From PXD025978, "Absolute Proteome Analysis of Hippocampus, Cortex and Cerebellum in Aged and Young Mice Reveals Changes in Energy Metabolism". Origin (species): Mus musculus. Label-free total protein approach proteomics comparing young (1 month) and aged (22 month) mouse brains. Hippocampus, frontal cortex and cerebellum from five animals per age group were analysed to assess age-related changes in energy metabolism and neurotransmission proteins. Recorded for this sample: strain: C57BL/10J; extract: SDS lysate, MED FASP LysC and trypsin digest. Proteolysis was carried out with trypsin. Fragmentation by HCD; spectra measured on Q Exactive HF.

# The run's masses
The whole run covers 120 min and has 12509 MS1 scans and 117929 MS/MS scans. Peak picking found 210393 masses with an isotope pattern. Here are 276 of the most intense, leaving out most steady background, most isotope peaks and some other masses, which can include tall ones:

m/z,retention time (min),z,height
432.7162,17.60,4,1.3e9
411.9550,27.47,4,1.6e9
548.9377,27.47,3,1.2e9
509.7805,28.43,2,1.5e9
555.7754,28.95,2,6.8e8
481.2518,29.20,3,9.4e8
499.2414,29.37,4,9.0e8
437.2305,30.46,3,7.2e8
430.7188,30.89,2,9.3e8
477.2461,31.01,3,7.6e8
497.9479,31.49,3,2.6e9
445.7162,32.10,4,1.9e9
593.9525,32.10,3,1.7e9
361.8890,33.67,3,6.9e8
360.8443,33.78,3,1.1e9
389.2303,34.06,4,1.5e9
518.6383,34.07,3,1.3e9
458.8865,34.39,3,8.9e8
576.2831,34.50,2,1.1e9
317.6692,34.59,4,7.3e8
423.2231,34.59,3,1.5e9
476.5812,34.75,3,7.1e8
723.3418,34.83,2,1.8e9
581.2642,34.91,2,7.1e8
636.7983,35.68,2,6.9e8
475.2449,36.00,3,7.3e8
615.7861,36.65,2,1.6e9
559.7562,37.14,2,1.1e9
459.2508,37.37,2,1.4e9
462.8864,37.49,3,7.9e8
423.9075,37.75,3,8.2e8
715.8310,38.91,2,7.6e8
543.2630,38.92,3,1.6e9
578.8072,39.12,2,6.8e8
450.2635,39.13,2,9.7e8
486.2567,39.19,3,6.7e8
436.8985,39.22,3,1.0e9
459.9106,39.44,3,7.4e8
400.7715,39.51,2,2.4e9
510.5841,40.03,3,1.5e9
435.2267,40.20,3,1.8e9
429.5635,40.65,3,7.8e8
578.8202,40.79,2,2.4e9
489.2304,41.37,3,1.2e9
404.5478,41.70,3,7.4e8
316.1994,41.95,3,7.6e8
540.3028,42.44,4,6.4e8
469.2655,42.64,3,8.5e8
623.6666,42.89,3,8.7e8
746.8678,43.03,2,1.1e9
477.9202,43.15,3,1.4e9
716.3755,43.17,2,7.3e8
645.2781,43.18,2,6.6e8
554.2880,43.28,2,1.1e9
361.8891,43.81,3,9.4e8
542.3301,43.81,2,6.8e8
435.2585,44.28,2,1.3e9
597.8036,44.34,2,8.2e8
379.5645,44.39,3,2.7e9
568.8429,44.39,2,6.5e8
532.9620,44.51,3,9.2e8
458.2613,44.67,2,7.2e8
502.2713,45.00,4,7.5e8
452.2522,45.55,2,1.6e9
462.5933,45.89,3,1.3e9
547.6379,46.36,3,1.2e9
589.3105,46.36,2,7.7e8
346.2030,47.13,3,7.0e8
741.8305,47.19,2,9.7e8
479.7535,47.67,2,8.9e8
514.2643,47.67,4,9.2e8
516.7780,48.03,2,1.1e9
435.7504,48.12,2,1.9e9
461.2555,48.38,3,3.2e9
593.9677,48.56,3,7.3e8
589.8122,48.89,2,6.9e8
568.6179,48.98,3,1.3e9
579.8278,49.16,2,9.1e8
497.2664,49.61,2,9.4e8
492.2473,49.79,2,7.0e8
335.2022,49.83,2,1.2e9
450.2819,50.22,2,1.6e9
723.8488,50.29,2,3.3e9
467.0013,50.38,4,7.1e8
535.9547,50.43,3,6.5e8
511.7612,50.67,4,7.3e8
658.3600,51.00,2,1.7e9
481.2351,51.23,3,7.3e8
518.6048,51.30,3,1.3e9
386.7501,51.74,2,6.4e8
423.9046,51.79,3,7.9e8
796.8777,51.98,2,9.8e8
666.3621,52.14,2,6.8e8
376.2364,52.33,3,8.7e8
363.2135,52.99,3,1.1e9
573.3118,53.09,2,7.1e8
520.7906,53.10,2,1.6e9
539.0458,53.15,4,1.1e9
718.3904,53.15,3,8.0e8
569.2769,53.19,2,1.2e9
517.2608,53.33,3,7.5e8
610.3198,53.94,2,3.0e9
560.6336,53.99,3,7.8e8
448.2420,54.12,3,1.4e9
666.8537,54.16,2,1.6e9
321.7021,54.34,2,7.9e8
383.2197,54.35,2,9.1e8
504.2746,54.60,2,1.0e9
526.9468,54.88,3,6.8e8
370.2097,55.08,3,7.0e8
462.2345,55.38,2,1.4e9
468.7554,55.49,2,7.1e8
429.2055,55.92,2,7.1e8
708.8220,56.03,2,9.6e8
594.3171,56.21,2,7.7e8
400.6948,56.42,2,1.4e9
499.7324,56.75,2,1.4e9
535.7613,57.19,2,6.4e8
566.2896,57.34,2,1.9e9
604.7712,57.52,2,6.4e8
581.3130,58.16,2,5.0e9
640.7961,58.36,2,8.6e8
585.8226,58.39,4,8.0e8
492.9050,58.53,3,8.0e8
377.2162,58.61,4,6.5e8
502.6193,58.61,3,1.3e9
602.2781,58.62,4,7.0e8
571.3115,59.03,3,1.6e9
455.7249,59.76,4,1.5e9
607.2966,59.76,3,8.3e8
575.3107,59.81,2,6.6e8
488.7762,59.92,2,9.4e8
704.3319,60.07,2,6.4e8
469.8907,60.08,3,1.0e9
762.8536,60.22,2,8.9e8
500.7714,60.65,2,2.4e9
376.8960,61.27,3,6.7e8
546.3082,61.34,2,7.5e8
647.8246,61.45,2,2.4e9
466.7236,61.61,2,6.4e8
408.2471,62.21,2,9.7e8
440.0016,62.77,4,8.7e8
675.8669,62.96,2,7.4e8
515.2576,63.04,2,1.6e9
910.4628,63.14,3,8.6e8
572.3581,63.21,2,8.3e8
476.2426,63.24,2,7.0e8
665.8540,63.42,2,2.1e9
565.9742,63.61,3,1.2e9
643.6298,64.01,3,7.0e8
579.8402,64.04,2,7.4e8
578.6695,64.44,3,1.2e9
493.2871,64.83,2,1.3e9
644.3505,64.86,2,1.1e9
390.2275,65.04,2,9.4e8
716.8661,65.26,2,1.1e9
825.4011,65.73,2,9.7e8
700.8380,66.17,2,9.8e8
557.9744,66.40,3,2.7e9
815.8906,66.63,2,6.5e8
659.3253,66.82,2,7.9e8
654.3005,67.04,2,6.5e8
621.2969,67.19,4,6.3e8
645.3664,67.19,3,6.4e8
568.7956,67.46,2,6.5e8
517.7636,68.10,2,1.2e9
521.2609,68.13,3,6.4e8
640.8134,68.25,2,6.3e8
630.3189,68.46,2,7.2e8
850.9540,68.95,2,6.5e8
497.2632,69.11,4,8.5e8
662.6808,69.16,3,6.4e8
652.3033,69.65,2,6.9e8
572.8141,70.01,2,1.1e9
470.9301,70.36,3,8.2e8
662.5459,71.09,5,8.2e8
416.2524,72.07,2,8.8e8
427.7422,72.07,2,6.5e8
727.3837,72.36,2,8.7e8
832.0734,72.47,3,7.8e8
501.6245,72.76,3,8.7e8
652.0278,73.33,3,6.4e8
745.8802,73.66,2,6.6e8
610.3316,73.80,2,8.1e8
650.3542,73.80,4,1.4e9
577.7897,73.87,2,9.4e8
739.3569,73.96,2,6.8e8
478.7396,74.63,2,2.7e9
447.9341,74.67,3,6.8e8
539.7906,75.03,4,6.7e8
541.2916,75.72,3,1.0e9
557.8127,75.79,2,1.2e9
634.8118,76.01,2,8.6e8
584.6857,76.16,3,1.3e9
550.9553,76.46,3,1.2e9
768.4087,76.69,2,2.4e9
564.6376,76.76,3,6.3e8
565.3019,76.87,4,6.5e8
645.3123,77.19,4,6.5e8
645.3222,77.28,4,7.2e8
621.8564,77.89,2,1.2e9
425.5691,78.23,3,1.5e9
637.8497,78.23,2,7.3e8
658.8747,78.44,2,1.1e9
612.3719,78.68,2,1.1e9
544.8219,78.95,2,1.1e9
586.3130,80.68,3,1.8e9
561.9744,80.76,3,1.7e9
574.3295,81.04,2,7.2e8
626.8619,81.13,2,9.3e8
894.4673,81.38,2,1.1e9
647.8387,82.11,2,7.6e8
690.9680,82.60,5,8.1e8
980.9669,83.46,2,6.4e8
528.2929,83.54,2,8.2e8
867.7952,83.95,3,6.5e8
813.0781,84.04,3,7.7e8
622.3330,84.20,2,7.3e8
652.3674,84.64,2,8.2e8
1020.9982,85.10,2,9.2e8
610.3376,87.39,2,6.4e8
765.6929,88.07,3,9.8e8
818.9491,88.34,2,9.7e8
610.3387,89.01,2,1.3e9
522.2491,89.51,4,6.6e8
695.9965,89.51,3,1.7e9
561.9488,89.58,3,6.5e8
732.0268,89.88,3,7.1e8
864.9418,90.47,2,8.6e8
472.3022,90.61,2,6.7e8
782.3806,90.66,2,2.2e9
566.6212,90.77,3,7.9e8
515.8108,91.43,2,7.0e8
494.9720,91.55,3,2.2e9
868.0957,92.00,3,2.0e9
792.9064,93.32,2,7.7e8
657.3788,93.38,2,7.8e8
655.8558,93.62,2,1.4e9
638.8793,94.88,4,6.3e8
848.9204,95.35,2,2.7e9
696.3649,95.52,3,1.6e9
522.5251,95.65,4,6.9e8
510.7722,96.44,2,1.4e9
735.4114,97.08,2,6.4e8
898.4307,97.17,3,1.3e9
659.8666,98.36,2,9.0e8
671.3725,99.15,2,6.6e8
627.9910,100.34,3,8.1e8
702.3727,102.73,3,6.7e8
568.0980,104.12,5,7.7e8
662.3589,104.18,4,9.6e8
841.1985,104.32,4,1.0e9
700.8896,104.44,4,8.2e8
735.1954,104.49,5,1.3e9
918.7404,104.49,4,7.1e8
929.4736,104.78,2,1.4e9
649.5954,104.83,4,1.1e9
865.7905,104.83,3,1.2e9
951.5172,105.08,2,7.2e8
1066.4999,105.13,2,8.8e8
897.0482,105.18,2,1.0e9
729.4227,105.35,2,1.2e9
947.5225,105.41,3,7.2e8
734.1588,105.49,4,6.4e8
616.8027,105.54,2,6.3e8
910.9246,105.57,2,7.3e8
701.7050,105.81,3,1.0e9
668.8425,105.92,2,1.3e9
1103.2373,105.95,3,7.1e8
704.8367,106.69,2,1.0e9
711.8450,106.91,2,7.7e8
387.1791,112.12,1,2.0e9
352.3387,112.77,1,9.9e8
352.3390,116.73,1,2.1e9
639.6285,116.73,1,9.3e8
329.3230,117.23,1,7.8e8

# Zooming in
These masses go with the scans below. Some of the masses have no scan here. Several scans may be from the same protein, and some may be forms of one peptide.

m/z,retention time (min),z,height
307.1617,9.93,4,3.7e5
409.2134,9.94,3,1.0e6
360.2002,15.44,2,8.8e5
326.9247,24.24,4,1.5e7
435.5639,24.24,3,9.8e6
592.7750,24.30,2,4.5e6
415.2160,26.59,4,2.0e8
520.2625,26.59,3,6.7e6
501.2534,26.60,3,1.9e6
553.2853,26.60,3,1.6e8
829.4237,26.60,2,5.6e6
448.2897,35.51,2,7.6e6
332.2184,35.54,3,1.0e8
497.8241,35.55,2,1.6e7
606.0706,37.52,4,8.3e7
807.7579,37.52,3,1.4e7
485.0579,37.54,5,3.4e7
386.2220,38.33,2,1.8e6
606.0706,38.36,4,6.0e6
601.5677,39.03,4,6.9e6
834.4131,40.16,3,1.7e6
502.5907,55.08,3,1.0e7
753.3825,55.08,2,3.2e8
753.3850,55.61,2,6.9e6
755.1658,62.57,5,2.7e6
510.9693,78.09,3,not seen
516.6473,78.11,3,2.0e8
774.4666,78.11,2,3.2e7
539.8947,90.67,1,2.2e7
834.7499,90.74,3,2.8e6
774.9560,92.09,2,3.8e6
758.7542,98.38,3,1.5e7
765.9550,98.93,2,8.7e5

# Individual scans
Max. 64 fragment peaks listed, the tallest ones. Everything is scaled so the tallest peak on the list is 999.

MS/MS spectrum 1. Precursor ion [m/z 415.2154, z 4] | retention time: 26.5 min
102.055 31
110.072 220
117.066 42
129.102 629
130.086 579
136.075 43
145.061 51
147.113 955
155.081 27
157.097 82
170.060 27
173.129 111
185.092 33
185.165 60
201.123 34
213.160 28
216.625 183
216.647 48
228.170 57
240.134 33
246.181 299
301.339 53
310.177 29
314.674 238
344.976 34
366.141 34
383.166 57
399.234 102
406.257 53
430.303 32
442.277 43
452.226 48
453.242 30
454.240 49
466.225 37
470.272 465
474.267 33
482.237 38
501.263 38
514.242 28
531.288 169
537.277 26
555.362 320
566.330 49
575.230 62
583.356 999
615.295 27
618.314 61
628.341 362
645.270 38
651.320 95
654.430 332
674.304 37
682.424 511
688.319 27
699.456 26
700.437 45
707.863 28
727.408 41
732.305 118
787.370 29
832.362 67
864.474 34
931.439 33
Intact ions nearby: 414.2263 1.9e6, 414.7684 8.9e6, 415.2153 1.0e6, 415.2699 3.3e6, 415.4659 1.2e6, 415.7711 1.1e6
Possible identities:
#1 VGSLDNAHHVPGGGNVK 99%
From: Microtubule-associated protein 2 (Map2, P20357)
Peak labels: 147.113 y1 +K | 246.181 y2 +V | 474.267 y5 +GGN | 531.288 y6 +G | 628.341 y7 +P | 314.674 y7++ | 727.408 y8 +V | 864.474 y9 +H | 501.263 y10++ +H | 651.320 y13++ +DNA | 707.863 y14++ +L | 157.097 b2 +VG | 931.439 b9 | 466.225 b9++ | 130.086 y1-NH3 | 228.170 y2-H2O | 399.234 y4-H2O | 129.102 a2 | 117.066 internal-GS-CO | 145.061 internal-GS | 155.081 internal-PG | 173.129 internal-SL-CO | 201.123 internal-SL | 383.166 internal-PGGGN | 482.237 internal-PGGGNV | 110.072 immonium H

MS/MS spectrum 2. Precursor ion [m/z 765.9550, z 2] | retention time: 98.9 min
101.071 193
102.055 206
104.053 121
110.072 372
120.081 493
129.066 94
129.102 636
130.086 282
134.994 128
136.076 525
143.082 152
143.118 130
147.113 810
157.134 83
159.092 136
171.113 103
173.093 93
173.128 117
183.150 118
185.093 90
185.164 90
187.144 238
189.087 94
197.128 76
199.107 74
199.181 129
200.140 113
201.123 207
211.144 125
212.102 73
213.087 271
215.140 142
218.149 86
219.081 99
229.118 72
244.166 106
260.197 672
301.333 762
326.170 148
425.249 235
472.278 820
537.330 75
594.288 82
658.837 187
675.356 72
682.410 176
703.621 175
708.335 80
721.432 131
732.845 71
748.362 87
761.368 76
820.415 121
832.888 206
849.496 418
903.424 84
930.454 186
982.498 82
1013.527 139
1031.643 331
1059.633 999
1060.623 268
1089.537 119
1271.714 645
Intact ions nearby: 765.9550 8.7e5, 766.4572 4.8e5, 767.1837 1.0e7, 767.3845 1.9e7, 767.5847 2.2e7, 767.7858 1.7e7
Possible identities:
#1 (pyro)-QLRLINQPLPDLK 90%
From: Microtubule-associated protein 2 (Map2, P20357)
Peak labels: 147.113 y1 +K | 260.197 y2 +L | 472.278 y4 +PD | 682.410 y6 +PL | 721.432 b6 | 849.496 b7 +Q | 425.249 b7++ | 1059.633 b9 +PL | 1271.714 b11 +PD | 129.102 y1-H2O | 130.086 y1-NH3 | 197.128 a2 | 1031.643 a9 | 326.170 internal-LPD | 101.071 immonium Q

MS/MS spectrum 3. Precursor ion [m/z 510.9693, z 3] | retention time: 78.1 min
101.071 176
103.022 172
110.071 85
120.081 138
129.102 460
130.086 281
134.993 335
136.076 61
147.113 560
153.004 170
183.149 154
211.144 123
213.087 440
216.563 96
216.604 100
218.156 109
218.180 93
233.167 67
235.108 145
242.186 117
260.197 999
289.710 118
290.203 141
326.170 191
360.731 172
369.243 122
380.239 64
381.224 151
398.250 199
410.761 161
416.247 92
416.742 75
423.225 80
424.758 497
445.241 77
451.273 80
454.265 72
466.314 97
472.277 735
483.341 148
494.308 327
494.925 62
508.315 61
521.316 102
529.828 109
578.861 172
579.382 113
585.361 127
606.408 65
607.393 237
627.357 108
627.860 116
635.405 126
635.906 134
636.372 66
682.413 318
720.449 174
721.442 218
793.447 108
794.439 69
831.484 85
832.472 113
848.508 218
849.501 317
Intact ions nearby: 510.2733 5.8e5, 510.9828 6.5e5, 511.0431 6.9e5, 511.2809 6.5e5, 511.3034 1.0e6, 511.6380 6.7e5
Same neutral mass as scan 2, in a different charge state, but 21 min earlier. Shared peaks include scan 2's b6, b7, y1, y2, y4 and y6.
Possible identities:
#1 (pyro)-QLRLINQPLPDLK 99%
From: Microtubule-associated protein 2 (Map2, P20357)
Peak labels: 147.113 y1 +K | 260.197 y2 +L | 472.277 y4 +PD | 585.361 y5 +L | 682.413 y6 +P | 381.224 b3 +(pyro)-QLR | 494.308 b4 +L | 607.393 b5 +I | 721.442 b6 +N | 849.501 b7 +Q | 129.102 y1-H2O | 130.086 y1-NH3 | 242.186 y2-H2O | 454.265 y4-H2O | 793.447 y7-NH3 | 831.484 b7-H2O | 832.472 b7-NH3 | 416.247 b7-H2O++ | 416.742 b7-NH3++ | 521.316 b9-H2O++ | 627.357 b11-H2O++ | 466.314 a4 | 183.149 internal-PL-CO | 211.144 internal-PL | 213.087 internal-PD | 326.170 internal-LPD | 423.225 internal-PLPD | 101.071 immonium Q | 627.860 b11-H2O++ isotope

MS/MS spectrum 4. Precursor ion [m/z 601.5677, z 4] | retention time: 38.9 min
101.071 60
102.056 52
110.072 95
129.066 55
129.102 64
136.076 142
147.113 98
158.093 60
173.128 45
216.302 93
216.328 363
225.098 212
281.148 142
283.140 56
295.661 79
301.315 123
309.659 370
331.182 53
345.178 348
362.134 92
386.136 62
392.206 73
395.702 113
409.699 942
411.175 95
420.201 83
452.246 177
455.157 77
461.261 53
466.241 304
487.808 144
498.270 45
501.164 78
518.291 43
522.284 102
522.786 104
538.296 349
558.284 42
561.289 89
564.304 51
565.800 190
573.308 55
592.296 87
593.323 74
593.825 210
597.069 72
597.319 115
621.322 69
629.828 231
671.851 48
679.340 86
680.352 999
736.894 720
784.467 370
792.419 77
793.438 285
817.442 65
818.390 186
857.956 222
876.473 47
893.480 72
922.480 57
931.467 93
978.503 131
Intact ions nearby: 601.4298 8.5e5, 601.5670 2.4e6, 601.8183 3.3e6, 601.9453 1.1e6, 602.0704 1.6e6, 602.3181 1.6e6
Possible identities:
#1 ARVD(-h2o)HGAEIITQSPSRSSVASPR 35%
From: Microtubule-associated protein 2 (Map2, P20357), if the peptide is right
Peak labels: 522.284 y10++ | 565.800 y11++ +S | 629.828 y12++ +Q | 680.352 y13++ +T | 736.894 y14++ +I | 793.438 y15++ +I | 857.956 y16++ +E | 893.480 y17++ +A | 561.289 b5 | 281.148 b5++ | 309.659 b6++ +G | 345.178 b7++ +A | 818.390 b8 +E | 409.699 b8++ | 931.467 b9 +I | 466.241 b9++ | 522.786 b10++ +I | 573.308 b11++ +T | 158.093 y1-NH3 | 621.322 y12-NH3++ | 564.304 b11-H2O++ | 671.851 b13-H2O++ | 978.503 b19-H2O++ | 597.069 precursor-H2O++++ | 129.066 internal-GA | 101.071 immonium Q | 102.056 immonium E | 110.072 immonium H | 597.319 precursor-H2O++++ isotope

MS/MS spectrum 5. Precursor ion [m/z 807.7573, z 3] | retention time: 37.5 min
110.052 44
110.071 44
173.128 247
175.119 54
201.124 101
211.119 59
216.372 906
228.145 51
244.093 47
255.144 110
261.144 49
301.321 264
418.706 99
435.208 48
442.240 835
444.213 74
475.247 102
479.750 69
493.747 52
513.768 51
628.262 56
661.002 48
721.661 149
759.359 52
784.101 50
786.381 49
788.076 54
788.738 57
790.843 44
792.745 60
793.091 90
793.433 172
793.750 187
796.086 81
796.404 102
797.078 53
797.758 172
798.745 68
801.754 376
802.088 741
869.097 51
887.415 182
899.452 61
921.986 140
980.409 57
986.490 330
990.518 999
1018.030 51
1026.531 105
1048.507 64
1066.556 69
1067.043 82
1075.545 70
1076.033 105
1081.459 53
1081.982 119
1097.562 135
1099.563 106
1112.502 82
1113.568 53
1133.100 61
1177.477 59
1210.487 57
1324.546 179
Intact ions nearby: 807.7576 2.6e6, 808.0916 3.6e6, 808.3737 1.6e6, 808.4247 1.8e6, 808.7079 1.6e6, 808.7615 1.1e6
Possible identities:
#1 ARVDHGAEIITQSPSRSSVASPR 90%
From: Microtubule-associated protein 2 (Map2, P20357)
Peak labels: 175.119 y1 +R | 793.433 y15++ | 921.986 y18++ +GAE | 990.518 y19++ +H | 1097.562 y21++ +VD | 228.145 b2 +AR | 442.240 b4 +VD | 418.706 b8++ | 475.247 b9++ +I | 1075.545 b21++ | 255.144 y2-NH3 | 1026.531 y10-NH3 | 513.768 y10-NH3++ | 1113.568 y11-NH3 | 211.119 b2-NH3 | 1066.556 b21-H2O++ | 1067.043 b21-NH3++ | 801.754 precursor-H2O+++ | 802.088 precursor-NH3+++ | 110.071 immonium H
Likely interfering peptide: TVETRDGQVINETSQHHDDLE, 3+, precursor 808.37. Ions: 201.124 b2 | 261.144 y2 | 759.359 b7 | 887.415 b8 | 980.409 y8 | 986.490 b9 | 1081.459 y9 | 1324.546 y11

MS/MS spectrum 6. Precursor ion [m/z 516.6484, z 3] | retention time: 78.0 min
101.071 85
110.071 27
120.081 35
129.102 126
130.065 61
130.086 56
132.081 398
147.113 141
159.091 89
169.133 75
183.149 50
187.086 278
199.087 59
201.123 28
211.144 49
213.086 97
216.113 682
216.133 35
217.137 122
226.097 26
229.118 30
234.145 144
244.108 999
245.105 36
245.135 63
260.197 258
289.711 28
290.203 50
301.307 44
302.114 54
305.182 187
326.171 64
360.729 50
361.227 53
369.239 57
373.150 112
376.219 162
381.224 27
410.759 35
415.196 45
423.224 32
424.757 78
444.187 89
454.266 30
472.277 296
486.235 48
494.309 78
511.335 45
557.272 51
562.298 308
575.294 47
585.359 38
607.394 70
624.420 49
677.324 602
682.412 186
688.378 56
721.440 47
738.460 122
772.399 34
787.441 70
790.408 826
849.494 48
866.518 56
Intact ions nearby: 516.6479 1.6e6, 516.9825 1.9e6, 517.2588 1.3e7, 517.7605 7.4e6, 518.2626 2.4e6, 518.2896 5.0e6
Compared with scan 2, the neutral mass is about 17.03 Da heavier. Shared peaks include that scan's y1, y2, y4 and y6. Shifted by that mass: scan 2's b6 to 738.460, b7 to 866.518.
Possible identities:
#1 QLRLINQPLPDLK 99%
From: Microtubule-associated protein 2 (Map2, P20357)
Peak labels: 147.113 y1 +K | 260.197 y2 +L | 472.277 y4 +PD | 585.359 y5 +L | 682.412 y6 +P | 511.335 b4 | 624.420 b5 +I | 738.460 b6 +N | 866.518 b7 +Q | 129.102 y1-H2O | 130.086 y1-NH3 | 454.266 y4-H2O | 381.224 b3-NH3 | 494.309 b4-NH3 | 607.394 b5-NH3 | 721.440 b6-NH3 | 360.729 b6-H2O++ | 849.494 b7-NH3 | 424.757 b7-H2O++ | 101.071 a1 | 326.171 internal-LPD | 423.224 internal-PLPD
Likely interfering peptide: GWIDWAASK, 2+, precursor 517.26. Ions: 234.145 y2 | 244.108 b2 | 305.182 y3 | 376.219 y4 | 562.298 y5 | 677.324 y6 | 790.408 y7

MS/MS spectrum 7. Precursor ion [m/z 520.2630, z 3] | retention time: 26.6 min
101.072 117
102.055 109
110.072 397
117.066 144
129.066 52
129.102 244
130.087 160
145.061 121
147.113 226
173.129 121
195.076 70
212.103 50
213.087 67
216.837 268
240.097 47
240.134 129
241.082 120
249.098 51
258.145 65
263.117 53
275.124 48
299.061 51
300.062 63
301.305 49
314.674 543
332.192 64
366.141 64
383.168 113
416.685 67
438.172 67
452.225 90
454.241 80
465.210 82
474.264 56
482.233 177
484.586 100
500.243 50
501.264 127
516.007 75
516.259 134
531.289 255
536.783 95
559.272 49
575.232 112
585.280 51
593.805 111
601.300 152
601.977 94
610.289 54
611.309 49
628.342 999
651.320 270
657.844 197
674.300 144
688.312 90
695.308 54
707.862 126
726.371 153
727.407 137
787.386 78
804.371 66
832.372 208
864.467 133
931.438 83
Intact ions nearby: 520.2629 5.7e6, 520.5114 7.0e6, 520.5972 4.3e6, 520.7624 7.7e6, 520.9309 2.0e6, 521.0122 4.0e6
Against scan 1, the neutral mass is about 99.07 Da lighter. The two peak together, so the shorter may have broken off the longer in the ion source. Recurring here: scan 1's y6, y7, y7++, y8, y9, y10++, y13++ and y14++. Moved by the same mass, divided by the ion's charge: that scan's b9 to 832.372 (b8 here), b9++ to 416.685 (b8++ here).
Possible identities:
#1 GSLDNAHHVPGGGNVK 99%
From: Microtubule-associated protein 2 (Map2, P20357)
Peak labels: 147.113 y1 +K | 474.264 y5 | 531.289 y6 +G | 628.342 y7 +P | 314.674 y7++ | 727.407 y8 +V | 864.467 y9 +H | 501.264 y10++ +H | 536.783 y11++ +A | 593.805 y12++ +N | 651.320 y13++ +D | 707.862 y14++ +L | 145.061 b2 +GS | 258.145 b3 +L | 695.308 b7 | 832.372 b8 +H | 416.685 b8++ | 931.438 b9 +V | 129.102 y1-H2O | 130.087 y1-NH3 | 611.309 y7-NH3 | 240.134 b3-H2O | 117.066 a2 | 804.371 a8 | 212.103 internal-PGG | 275.124 internal-HH | 383.168 internal-PGGGN | 438.172 internal-DNAH | 482.233 internal-PGGGNV | 110.072 immonium H

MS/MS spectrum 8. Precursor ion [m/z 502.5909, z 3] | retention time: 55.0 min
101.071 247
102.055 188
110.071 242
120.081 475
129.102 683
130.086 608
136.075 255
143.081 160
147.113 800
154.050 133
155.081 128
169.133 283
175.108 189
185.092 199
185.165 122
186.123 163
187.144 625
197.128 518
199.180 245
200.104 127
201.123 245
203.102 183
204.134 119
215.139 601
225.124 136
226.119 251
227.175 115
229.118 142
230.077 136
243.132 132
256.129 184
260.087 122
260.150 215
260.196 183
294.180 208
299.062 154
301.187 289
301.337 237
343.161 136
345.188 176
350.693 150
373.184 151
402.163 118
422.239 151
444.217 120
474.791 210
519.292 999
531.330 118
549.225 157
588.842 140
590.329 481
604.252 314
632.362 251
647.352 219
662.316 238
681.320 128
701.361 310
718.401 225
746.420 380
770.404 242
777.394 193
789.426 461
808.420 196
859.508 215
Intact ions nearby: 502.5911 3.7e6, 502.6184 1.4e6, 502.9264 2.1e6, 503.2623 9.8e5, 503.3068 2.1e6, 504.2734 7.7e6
Possible identities:
#1 TTAASGDLAQAPGAFK 99%
From: Microtubule-associated protein 2 (Map2, P20357)
Peak labels: 147.113 y1 +K | 294.180 y2 +F | 422.239 y4 +GA | 519.292 y5 +P | 260.150 y5++ | 590.329 y6 +A | 789.426 y8 +AQ | 203.102 b2 +TT | 604.252 b7 | 129.102 y1-H2O | 130.086 y1-NH3 | 701.361 y7-NH3 | 185.092 b2-H2O | 256.129 b3-H2O | 175.108 a2 | 226.119 internal-APG | 260.087 internal-SGD | 373.184 internal-PGAF | 101.071 immonium Q | 120.081 immonium F

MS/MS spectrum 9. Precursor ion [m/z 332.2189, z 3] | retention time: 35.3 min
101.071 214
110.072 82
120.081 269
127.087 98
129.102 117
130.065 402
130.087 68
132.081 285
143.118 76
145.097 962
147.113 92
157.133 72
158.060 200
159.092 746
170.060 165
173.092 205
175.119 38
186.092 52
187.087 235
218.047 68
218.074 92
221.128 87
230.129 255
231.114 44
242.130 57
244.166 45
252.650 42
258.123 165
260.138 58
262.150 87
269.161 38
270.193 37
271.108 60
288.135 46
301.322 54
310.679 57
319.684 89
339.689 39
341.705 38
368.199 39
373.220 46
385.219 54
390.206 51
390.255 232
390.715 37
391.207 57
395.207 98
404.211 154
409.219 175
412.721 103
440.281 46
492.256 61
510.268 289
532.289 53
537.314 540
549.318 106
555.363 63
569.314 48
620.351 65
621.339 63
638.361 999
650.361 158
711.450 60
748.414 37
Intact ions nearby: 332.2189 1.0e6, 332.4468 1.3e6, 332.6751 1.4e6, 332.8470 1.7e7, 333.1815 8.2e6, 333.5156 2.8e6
Possible identities:
#1 VAIIRTPPK 90%
From: Microtubule-associated protein 2 (Map2, P20357)
Peak labels: 147.113 y1 +K | 244.166 y2 +P | 711.450 y6 | 129.102 y1-H2O | 130.087 y1-NH3 | 143.118 a2

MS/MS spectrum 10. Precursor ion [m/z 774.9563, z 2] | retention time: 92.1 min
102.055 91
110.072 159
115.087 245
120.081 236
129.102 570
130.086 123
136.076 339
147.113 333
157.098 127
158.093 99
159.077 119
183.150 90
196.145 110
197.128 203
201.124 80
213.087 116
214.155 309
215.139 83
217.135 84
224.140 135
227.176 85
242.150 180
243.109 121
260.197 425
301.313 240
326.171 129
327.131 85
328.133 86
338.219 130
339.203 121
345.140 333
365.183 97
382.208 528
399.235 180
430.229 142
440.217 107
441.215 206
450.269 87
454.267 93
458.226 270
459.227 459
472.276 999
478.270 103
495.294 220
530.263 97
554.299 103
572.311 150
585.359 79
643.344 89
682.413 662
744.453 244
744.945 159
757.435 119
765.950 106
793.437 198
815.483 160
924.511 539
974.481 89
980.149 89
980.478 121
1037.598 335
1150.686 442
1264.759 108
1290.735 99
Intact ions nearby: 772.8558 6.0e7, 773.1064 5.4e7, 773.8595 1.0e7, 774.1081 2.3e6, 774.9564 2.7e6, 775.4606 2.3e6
Against scan 6, the neutral mass is about 0.97 Da heavier. Recurring here: that scan's y1, y2, y4, y5 and y6.
Possible identities:
#1 QLR(cit)LINQPLPDLK 90%
From: Microtubule-associated protein 2 (Map2, P20357)
Peak labels: 147.113 y1 +K | 260.197 y2 +L | 472.276 y4 +PD | 585.359 y5 +L | 682.413 y6 +P | 924.511 y8 +NQ | 1037.598 y9 +I | 1150.686 y10 +L | 242.150 b2 +QL | 399.235 b3 +R(cit) | 129.102 y1-H2O | 130.086 y1-NH3 | 454.267 y4-H2O | 793.437 y7-NH3 | 1290.735 y11-NH3 | 224.140 b2-H2O | 382.208 b3-NH3 | 495.294 b4-NH3 | 214.155 a2 | 765.950 precursor-H2O++ | 213.087 internal-PD | 227.176 internal-LI | 243.109 internal-NQ | 326.171 internal-LPD | 339.203 internal-QPL

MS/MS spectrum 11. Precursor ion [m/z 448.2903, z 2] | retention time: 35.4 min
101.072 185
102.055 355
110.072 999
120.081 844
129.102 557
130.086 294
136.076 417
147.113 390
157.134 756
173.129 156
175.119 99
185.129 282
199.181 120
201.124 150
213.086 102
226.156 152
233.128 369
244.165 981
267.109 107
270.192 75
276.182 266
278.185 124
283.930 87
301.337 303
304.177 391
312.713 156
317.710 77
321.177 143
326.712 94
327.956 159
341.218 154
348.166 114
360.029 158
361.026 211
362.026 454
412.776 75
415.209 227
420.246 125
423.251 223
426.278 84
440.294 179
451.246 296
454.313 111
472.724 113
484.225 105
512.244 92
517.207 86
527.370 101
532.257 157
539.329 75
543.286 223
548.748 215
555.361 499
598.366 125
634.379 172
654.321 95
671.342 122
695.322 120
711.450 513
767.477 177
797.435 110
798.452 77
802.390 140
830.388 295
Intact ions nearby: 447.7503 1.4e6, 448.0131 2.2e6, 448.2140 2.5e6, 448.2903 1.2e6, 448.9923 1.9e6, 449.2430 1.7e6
Compared with scan 9, this peptide measures about 99.07 Da lighter. The two peak together, so the shorter may have broken off the longer in the ion source. Recurring here: that scan's y1, y2 and y6.
Possible identities:
#1 AIIRTPPK 99%
From: Microtubule-associated protein 2 (Map2, P20357)
Peak labels: 147.113 y1 +K | 244.165 y2 +P | 341.218 y3 +P | 598.366 y5 +RT | 711.450 y6 +I | 412.776 y7++ +I | 185.129 b2 +AI | 454.313 b4 +IR | 555.361 b5 +T | 278.185 b5++ | 326.712 b6++ +P | 129.102 y1-H2O | 130.086 y1-NH3 | 226.156 y2-H2O | 317.710 b6-H2O++ | 157.134 a2 | 527.370 a5

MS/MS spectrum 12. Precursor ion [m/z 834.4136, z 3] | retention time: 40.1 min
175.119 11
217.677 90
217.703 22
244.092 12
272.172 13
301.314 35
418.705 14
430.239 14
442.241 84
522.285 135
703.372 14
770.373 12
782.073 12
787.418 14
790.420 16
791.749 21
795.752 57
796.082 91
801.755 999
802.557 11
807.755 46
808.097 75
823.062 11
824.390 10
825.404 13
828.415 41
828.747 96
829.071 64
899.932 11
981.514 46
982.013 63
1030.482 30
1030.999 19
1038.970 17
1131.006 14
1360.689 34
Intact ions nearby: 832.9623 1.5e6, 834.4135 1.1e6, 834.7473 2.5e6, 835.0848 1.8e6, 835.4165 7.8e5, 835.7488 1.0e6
Compared with scan 5, the neutral mass is about 79.97 Da heavier. The peaks in common include scan 5's b4, b8++ and y1.
Possible identities:
#1 ARVDHGAEIITQS(ph)PSRSSVASPR 80%
#2 ARVDHGAEIIT(ph)QSPSRSSVASPR 5%
The peaks do not settle the modification site.
From: Microtubule-associated protein 2 (Map2, P20357)
Peak labels (best match): 175.119 y1 +R | 272.172 y2 +P | 430.239 y4 +AS | 703.372 y7 +SSV | 522.285 y10++ +PSR | 442.241 b4 | 418.705 b8++ | 899.932 b16++ | 981.514 y19-H3PO4++ | 1360.689 b13-H3PO4 | 801.755 precursor-H3PO4+++ | 828.415 precursor-H2O+++ | 828.747 precursor-H2O+++ isotope | 982.013 y19-H3PO4++ isotope

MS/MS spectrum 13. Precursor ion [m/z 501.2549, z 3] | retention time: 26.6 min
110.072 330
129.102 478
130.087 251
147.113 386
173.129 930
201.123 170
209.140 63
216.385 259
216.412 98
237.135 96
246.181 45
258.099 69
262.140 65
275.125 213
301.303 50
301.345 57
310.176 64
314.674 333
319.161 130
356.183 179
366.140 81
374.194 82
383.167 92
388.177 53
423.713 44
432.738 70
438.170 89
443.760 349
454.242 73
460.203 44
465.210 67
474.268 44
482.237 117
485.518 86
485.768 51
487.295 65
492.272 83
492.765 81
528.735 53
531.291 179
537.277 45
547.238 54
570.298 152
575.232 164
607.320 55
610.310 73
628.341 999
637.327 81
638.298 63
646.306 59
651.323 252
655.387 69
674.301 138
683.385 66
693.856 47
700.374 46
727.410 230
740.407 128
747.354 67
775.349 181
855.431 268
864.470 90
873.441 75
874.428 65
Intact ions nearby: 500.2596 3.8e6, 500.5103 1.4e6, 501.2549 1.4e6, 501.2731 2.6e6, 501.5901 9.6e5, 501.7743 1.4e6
Compared with scan 7, this peptide measures about 57.02 Da lighter. The two peak together, so the shorter may have broken off the longer in the ion source. The peaks in common include that scan's y1, y5, y6, y7, y7++, y8, y9 and y13++. Moved by the same mass, divided by the ion's charge: scan 7's b3 to 201.123 (b2 here), b8 to 775.349 (b7 here), b8++ to 388.177 (b7++ here).
Possible identities:
#1 SLDNAHHVPGGGNVK 99%
From: Microtubule-associated protein 2 (Map2, P20357)
Peak labels: 147.113 y1 +K | 246.181 y2 +V | 474.268 y5 +GGN | 531.291 y6 +G | 628.341 y7 +P | 314.674 y7++ | 727.410 y8 +V | 864.470 y9 +H | 432.738 y9++ | 651.323 y13++ | 201.123 b2 +SL | 775.349 b7 | 388.177 b7++ | 129.102 y1-H2O | 130.087 y1-NH3 | 173.129 a2 | 747.354 a7 | 209.140 internal-HV-CO | 237.135 internal-HV | 275.125 internal-HH | 374.194 internal-HHV | 383.167 internal-PGGGN | 438.170 internal-DNAH | 460.203 internal-NAHH | 482.237 internal-PGGGNV | 110.072 immonium H

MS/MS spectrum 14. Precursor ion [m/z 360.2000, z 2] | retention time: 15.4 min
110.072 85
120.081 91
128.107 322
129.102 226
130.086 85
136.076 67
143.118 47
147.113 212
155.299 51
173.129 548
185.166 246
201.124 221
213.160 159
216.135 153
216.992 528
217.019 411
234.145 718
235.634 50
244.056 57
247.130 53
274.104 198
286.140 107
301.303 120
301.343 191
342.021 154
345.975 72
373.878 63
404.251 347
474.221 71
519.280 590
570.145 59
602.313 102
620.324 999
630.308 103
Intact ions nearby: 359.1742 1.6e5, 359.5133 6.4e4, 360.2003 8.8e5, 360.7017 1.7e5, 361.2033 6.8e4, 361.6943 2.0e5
Possible identities:
#1 VTDGISK 98%
From: Microtubule-associated protein 2 (Map2, P20357)
Peak labels: 147.113 y1 +K | 234.145 y2 +S | 404.251 y4 +GI | 519.280 y5 +D | 620.324 y6 +T | 201.124 b2 +VT | 129.102 y1-H2O | 130.086 y1-NH3 | 216.135 y2-H2O | 602.313 y6-H2O | 173.129 a2 | 274.104 internal-TDG | 286.140 internal-DGI

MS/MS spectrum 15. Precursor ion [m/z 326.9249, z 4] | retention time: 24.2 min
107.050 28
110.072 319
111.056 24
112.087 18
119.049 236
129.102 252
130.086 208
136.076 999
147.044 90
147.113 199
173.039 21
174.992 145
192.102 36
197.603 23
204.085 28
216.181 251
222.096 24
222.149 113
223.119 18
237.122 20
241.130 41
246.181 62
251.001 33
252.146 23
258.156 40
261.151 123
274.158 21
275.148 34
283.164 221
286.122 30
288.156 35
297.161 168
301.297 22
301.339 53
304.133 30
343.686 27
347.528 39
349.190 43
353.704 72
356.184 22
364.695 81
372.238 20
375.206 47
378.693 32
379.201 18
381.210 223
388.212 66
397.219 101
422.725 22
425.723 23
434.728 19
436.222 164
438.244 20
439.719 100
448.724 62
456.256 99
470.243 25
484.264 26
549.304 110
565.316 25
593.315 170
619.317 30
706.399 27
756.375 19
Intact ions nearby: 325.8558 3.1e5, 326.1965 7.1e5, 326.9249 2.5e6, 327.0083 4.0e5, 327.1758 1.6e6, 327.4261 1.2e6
Possible identities:
#1 YTRPTHLSCVK 99%
From: Microtubule-associated protein 2 (Map2, P20357)
Peak labels: 147.113 y1 +K | 246.181 y2 +V | 349.190 y3 +C | 436.222 y4 +S | 549.304 y5 +L | 343.686 y6++ +H | 347.528 y9+++ +RPT | 381.210 y10+++ +T | 619.317 b5 | 756.375 b6 +H | 378.693 b6++ | 129.102 y1-H2O | 130.086 y1-NH3 | 237.122 a2 | 258.156 internal-TR | 286.122 internal-LSC-H2O | 304.133 internal-LSC | 456.256 internal-TRPT | 110.072 immonium H | 112.087 immonium R-NH3 | 136.076 immonium Y

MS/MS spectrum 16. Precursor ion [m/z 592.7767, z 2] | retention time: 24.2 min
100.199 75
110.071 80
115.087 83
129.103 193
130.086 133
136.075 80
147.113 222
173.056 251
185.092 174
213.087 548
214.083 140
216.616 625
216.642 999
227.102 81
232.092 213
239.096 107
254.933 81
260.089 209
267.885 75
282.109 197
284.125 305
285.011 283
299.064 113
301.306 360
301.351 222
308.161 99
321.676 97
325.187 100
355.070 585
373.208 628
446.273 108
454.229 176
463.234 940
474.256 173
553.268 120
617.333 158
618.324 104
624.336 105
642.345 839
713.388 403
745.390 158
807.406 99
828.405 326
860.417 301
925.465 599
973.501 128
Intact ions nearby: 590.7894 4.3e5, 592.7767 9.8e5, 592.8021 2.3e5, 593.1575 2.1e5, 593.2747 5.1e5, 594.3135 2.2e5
Possible identities:
#1 DGSPDAPATPEK 99%
From: Microtubule-associated protein 2 (Map2, P20357)
Peak labels: 147.113 y1 +K | 373.208 y3 +PE | 474.256 y4 +T | 642.345 y6 +PA | 321.676 y6++ | 713.388 y7 +A | 828.405 y8 +D | 925.465 y9 +P | 463.234 y9++ | 173.056 b2 +DG | 260.089 b3 +S | 129.103 y1-H2O | 130.086 y1-NH3 | 624.336 y6-H2O | 454.229 y9-H2O++ | 232.092 a3 | 185.092 internal-SP | 213.087 internal-PD | 227.102 internal-PE | 284.125 internal-PDA

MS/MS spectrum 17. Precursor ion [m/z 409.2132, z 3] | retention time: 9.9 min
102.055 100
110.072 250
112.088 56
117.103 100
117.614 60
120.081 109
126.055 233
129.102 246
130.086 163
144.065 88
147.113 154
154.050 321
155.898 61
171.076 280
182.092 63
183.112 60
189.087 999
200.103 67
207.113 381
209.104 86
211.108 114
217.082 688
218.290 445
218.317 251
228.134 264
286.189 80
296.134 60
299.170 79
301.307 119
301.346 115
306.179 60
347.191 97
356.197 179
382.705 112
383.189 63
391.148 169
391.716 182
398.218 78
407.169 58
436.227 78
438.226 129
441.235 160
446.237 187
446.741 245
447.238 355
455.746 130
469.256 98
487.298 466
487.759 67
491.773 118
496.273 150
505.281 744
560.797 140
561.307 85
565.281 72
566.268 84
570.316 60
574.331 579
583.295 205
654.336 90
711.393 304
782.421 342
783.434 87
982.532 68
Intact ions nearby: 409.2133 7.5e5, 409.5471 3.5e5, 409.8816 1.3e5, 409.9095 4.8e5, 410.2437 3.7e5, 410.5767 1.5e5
Possible identities:
#1 SEVQAHSPSRK 99%
From: Microtubule-associated protein 2 (Map2, P20357)
Peak labels: 147.113 y1 +K | 487.298 y4 +PSR | 574.331 y5 +S | 711.393 y6 +H | 356.197 y6++ | 782.421 y7 +A | 391.716 y7++ | 455.746 y8++ +Q | 505.281 y9++ +V | 217.082 b2 +SE | 129.102 y1-H2O | 130.086 y1-NH3 | 286.189 y2-NH3 | 347.191 y6-H2O++ | 446.741 y8-H2O++ | 447.238 y8-NH3++ | 496.273 y9-H2O++ | 560.797 y10-H2O++ | 189.087 a2 | 200.103 internal-QA | 209.104 internal-AH | 228.134 internal-VQ | 296.134 internal-AHS | 299.170 internal-VQA | 436.227 internal-VQAH | 102.055 immonium E | 110.072 immonium H | 112.088 immonium R-NH3

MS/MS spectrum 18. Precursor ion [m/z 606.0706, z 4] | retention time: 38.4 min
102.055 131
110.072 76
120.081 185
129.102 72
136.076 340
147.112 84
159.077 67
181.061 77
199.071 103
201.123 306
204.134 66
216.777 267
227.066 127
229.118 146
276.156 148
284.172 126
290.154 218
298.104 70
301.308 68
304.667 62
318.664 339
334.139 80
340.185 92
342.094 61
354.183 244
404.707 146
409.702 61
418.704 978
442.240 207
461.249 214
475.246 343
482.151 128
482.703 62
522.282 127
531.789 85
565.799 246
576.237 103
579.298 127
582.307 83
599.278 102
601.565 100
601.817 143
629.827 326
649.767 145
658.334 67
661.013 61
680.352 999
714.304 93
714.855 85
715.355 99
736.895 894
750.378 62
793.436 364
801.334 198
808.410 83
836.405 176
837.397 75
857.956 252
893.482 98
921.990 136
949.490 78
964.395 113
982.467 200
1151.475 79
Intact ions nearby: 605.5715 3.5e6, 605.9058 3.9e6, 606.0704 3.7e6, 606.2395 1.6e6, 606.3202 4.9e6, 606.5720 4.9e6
The same neutral mass as scan 5, in a different charge state. The peaks in common include scan 5's b4, b8++, b9++, y15++ and y18++.
Possible identities:
#1 ARVDHGAEIITQSPSRSSVASPR 90%
From: Microtubule-associated protein 2 (Map2, P20357)
Peak labels: 522.282 y10++ | 565.799 y11++ +S | 629.827 y12++ +Q | 680.352 y13++ +T | 736.895 y14++ +I | 793.436 y15++ +I | 857.956 y16++ +E | 893.482 y17++ +A | 921.990 y18++ +G | 442.240 b4 | 579.298 b5 +H | 290.154 b5++ | 318.664 b6++ +G | 354.183 b7++ +A | 836.405 b8 +E | 418.704 b8++ | 949.490 b9 +I | 475.246 b9++ | 531.789 b10++ +I | 582.307 b11++ +T | 409.702 b8-H2O++ | 808.410 a8 | 601.565 precursor-H2O++++ | 601.817 precursor-NH3++++ | 159.077 internal-AS | 102.055 immonium E | 110.072 immonium H

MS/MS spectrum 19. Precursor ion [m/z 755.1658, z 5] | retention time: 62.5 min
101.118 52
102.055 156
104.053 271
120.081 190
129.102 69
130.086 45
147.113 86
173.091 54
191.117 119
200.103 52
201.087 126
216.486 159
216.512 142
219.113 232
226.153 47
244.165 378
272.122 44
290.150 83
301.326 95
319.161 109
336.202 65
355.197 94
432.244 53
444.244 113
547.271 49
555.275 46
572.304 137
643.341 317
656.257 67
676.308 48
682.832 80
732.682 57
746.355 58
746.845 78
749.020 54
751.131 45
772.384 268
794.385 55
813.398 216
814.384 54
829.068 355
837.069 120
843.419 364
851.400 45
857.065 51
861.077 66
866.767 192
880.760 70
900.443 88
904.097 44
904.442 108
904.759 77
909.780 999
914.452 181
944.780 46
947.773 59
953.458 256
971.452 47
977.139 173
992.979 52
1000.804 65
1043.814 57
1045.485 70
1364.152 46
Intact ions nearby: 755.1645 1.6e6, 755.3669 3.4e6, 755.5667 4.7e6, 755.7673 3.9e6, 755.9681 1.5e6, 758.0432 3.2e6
Possible identities:
#1 FAAPAQPEEERRPRPHDEELEIEMAAEAQAEPK 90%
From: Microtubule-associated protein 2 (Map2, P20357)
Peak labels: 147.113 y1 +K | 244.165 y2 +P | 444.244 y4 +AE | 572.304 y5 +Q | 643.341 y6 +A | 772.384 y7 +E | 843.419 y8 +A | 914.452 y9 +A | 1045.485 y10 +M | 219.113 b2 +FA | 290.150 b3 +A | 992.979 b17++ | 829.068 b21+++ | 866.767 b22+++ +I | 1364.152 b23++ +E | 909.780 b23+++ | 953.458 b24+++ +M | 977.139 b25+++ +A | 1000.804 b26+++ +A | 1043.814 b27+++ +E | 129.102 y1-H2O | 130.086 y1-NH3 | 226.153 y2-H2O | 355.197 y3-H2O | 555.275 y5-NH3 | 794.385 b8-H2O | 682.832 b12-H2O++ | 191.117 a2 | 173.091 internal-AE-CO | 200.103 internal-AQ | 201.087 internal-AE | 272.122 internal-AAE | 102.055 immonium E | 104.053 immonium M | 120.081 immonium F

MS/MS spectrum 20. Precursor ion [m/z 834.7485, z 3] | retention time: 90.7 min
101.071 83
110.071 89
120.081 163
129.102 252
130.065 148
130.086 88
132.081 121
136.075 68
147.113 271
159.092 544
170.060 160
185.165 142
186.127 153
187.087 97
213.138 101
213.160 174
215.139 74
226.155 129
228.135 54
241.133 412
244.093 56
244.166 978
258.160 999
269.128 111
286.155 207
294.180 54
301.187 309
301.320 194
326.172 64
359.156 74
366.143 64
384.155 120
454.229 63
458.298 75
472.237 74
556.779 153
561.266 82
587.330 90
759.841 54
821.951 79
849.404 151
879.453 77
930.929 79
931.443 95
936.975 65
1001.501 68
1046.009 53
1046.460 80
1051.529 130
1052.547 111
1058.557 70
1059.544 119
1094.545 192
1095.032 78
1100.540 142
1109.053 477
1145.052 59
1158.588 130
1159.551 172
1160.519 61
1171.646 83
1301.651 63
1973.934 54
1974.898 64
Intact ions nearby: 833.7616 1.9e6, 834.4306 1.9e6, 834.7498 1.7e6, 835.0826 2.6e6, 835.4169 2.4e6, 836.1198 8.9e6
Possible identities:
#1 WVDTQDDDRSILTEQLETIPK 99%
From: Microtubule-associated protein 2 (Map2, P20357)
Peak labels: 147.113 y1 +K | 244.166 y2 +P | 458.298 y4 +TI | 587.330 y5 +E | 1058.557 y9 | 1171.646 y10 +L | 821.951 y14++ | 879.453 y15++ +D | 936.975 y16++ +D | 1051.529 y18++ +TQ | 1109.053 y19++ +D | 1158.588 y20++ +V | 286.155 b2 +WV | 129.102 y1-H2O | 130.086 y1-NH3 | 226.155 y2-H2O | 1100.540 y19-NH3++ | 258.160 a2 | 215.139 internal-LT | 244.093 internal-QD | 359.156 internal-TEQ | 472.237 internal-LTEQ | 101.071 immonium Q | 159.092 immonium W

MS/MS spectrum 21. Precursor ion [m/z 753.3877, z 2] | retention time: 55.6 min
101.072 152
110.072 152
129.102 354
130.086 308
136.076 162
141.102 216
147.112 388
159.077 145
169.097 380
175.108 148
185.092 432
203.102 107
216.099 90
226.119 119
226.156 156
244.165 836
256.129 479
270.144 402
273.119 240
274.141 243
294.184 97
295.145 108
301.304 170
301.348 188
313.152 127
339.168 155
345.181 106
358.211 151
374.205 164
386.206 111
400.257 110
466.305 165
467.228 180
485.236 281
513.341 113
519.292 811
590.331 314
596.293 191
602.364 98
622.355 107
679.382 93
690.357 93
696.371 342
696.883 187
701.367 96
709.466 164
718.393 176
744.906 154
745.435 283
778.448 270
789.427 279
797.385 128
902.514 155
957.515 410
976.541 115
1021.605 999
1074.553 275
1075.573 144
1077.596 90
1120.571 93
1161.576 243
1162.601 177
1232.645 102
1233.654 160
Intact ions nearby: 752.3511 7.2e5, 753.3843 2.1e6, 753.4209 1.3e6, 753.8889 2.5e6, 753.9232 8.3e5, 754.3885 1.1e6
The same neutral mass as scan 8, at another charge. Recurring here: that scan's b2, y1, y2, y5, y6 and y8.
Possible identities:
#1 TTAASGDLAQAPGAFK 90%
From: Microtubule-associated protein 2 (Map2, P20357)
Peak labels: 147.112 y1 +K | 294.184 y2 +F | 519.292 y5 +PGA | 590.331 y6 +A | 718.393 y7 +Q | 789.427 y8 +A | 902.514 y9 +L | 1074.553 y11 +GD | 1161.576 y12 +S | 1232.645 y13 +A | 203.102 b2 +TT | 274.141 b3 +A | 345.181 b4 +A | 129.102 y1-H2O | 130.086 y1-NH3 | 701.367 y7-NH3 | 185.092 b2-H2O | 256.129 b3-H2O | 175.108 a2 | 216.099 internal-ASG | 226.119 internal-APG | 101.072 immonium Q

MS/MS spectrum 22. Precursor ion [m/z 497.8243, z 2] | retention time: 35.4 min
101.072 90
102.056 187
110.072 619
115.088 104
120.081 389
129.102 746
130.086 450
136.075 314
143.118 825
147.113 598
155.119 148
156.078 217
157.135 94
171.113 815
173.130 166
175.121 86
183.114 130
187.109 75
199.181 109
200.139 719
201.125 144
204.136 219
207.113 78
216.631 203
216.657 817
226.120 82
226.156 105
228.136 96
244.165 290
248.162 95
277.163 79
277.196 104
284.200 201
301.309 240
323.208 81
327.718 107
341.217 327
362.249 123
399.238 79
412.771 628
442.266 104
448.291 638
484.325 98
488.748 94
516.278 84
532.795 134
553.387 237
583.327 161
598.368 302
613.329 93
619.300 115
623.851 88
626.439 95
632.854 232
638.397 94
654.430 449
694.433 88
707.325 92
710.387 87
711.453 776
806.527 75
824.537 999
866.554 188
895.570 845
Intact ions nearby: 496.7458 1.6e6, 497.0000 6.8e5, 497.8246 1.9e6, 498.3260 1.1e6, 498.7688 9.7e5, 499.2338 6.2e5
The same neutral mass as scan 9, at another charge and at about the same time. Recurring here: scan 9's y1, y2 and y6.
Possible identities:
#1 VAIIRTPPK 99%
From: Microtubule-associated protein 2 (Map2, P20357)
Peak labels: 147.113 y1 +K | 244.165 y2 +P | 341.217 y3 +P | 442.266 y4 +T | 598.368 y5 +R | 711.453 y6 +I | 824.537 y7 +I | 412.771 y7++ | 895.570 y8 +A | 448.291 y8++ | 171.113 b2 +VA | 284.200 b3 +I | 553.387 b5 +IR | 277.196 b5++ | 654.430 b6 +T | 327.718 b6++ | 129.102 y1-H2O | 130.086 y1-NH3 | 226.156 y2-H2O | 323.208 y3-H2O | 694.433 y6-NH3 | 806.527 y7-H2O | 143.118 a2 | 626.439 a6 | 484.325 internal-IIRT

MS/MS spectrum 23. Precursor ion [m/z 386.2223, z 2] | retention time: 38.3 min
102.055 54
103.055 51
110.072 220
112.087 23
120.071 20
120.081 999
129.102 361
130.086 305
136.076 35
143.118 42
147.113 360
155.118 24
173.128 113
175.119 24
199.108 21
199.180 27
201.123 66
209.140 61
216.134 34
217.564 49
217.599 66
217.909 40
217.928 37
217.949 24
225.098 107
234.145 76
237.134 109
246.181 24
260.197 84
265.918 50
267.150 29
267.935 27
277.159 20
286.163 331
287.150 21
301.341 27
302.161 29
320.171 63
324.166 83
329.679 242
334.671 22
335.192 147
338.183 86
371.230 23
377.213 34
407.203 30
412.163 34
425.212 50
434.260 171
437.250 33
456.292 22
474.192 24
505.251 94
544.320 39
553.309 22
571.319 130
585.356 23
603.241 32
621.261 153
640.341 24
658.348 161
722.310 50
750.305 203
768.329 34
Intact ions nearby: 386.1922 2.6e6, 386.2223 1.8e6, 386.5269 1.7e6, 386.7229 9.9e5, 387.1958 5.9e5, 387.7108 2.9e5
Possible identities:
#1 LSHVTSK 99%
From: Microtubule-associated protein 2 (Map2, P20357)
Peak labels: 147.113 y1 +K | 234.145 y2 +S | 335.192 y3 +T | 434.260 y4 +V | 571.319 y5 +H | 286.163 y5++ | 658.348 y6 +S | 329.679 y6++ | 201.123 b2 +LS | 338.183 b3 +H | 437.250 b4 +V | 129.102 y1-H2O | 130.086 y1-NH3 | 216.134 y2-H2O | 553.309 y5-H2O | 277.159 y5-H2O++ | 640.341 y6-H2O | 320.171 b3-H2O | 173.128 a2 | 377.213 precursor-H2O++ | 209.140 internal-HV-CO | 225.098 internal-SH | 237.134 internal-HV | 324.166 internal-SHV | 425.212 internal-SHVT | 110.072 immonium H

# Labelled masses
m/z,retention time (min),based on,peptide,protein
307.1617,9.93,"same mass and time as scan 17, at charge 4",SEVQAHSPSRK,Map2
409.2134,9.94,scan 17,SEVQAHSPSRK,Map2
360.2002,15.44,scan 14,VTDGISK,Map2
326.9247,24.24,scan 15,YTRPTHLSCVK,Map2
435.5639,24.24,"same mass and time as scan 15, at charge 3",YTRPTHLSCVK,Map2
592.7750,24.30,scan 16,DGSPDAPATPEK,Map2
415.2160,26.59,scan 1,VGSLDNAHHVPGGGNVK,Map2
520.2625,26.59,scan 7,GSLDNAHHVPGGGNVK,Map2
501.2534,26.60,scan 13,SLDNAHHVPGGGNVK,Map2
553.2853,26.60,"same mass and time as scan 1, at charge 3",VGSLDNAHHVPGGGNVK,Map2
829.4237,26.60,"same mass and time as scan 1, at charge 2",VGSLDNAHHVPGGGNVK,Map2
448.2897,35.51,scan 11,AIIRTPPK,Map2
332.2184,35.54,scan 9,VAIIRTPPK,Map2
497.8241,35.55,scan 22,VAIIRTPPK,Map2
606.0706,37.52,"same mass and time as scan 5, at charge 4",ARVDHGAEIITQSPSRSSVASPR,Map2
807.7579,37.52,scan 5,ARVDHGAEIITQSPSRSSVASPR,Map2
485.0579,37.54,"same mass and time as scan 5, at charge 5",ARVDHGAEIITQSPSRSSVASPR,Map2
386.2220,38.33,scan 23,LSHVTSK,Map2
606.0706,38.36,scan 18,ARVDHGAEIITQSPSRSSVASPR,Map2
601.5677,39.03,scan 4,ARVD(-h2o)HGAEIITQSPSRSSVASPR (only a guess),"Map2, if the peptide is right"
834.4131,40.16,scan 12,ARVDHGAEIITQS(ph)PSRSSVASPR (site uncertain),Map2
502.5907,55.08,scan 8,TTAASGDLAQAPGAFK,Map2
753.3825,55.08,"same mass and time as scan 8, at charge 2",TTAASGDLAQAPGAFK,Map2
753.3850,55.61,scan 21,TTAASGDLAQAPGAFK,Map2
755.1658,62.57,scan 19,FAAPAQPEEERRPRPHDEELEIEMAAEAQAEPK,Map2
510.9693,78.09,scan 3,(pyro)-QLRLINQPLPDLK,Map2
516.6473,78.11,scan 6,QLRLINQPLPDLK,Map2
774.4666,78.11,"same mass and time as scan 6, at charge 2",QLRLINQPLPDLK,Map2
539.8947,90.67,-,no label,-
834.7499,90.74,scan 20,WVDTQDDDRSILTEQLETIPK,Map2
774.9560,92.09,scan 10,QLR(cit)LINQPLPDLK,Map2
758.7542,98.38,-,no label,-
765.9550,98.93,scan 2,(pyro)-QLRLINQPLPDLK,Map2

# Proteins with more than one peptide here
- Scans 1, 2, 3, 5, 6, 7, 8, 9, 10, 11, 12, 13, 14, 15, 16, 17, 18, 19, 20, 21, 22 and 23: 15 peptides of Microtubule-associated protein 2 (Map2, P20357). These scans cover residues 1317-1361, 1394-1414, 1479-1489, 1498-1508, 1511-1526, 1532-1538, 1645-1653, 1660-1672, 1702-1708, 1741-1757 and 1771-1793 of its 1828 residues. Scan 4 may belong here too.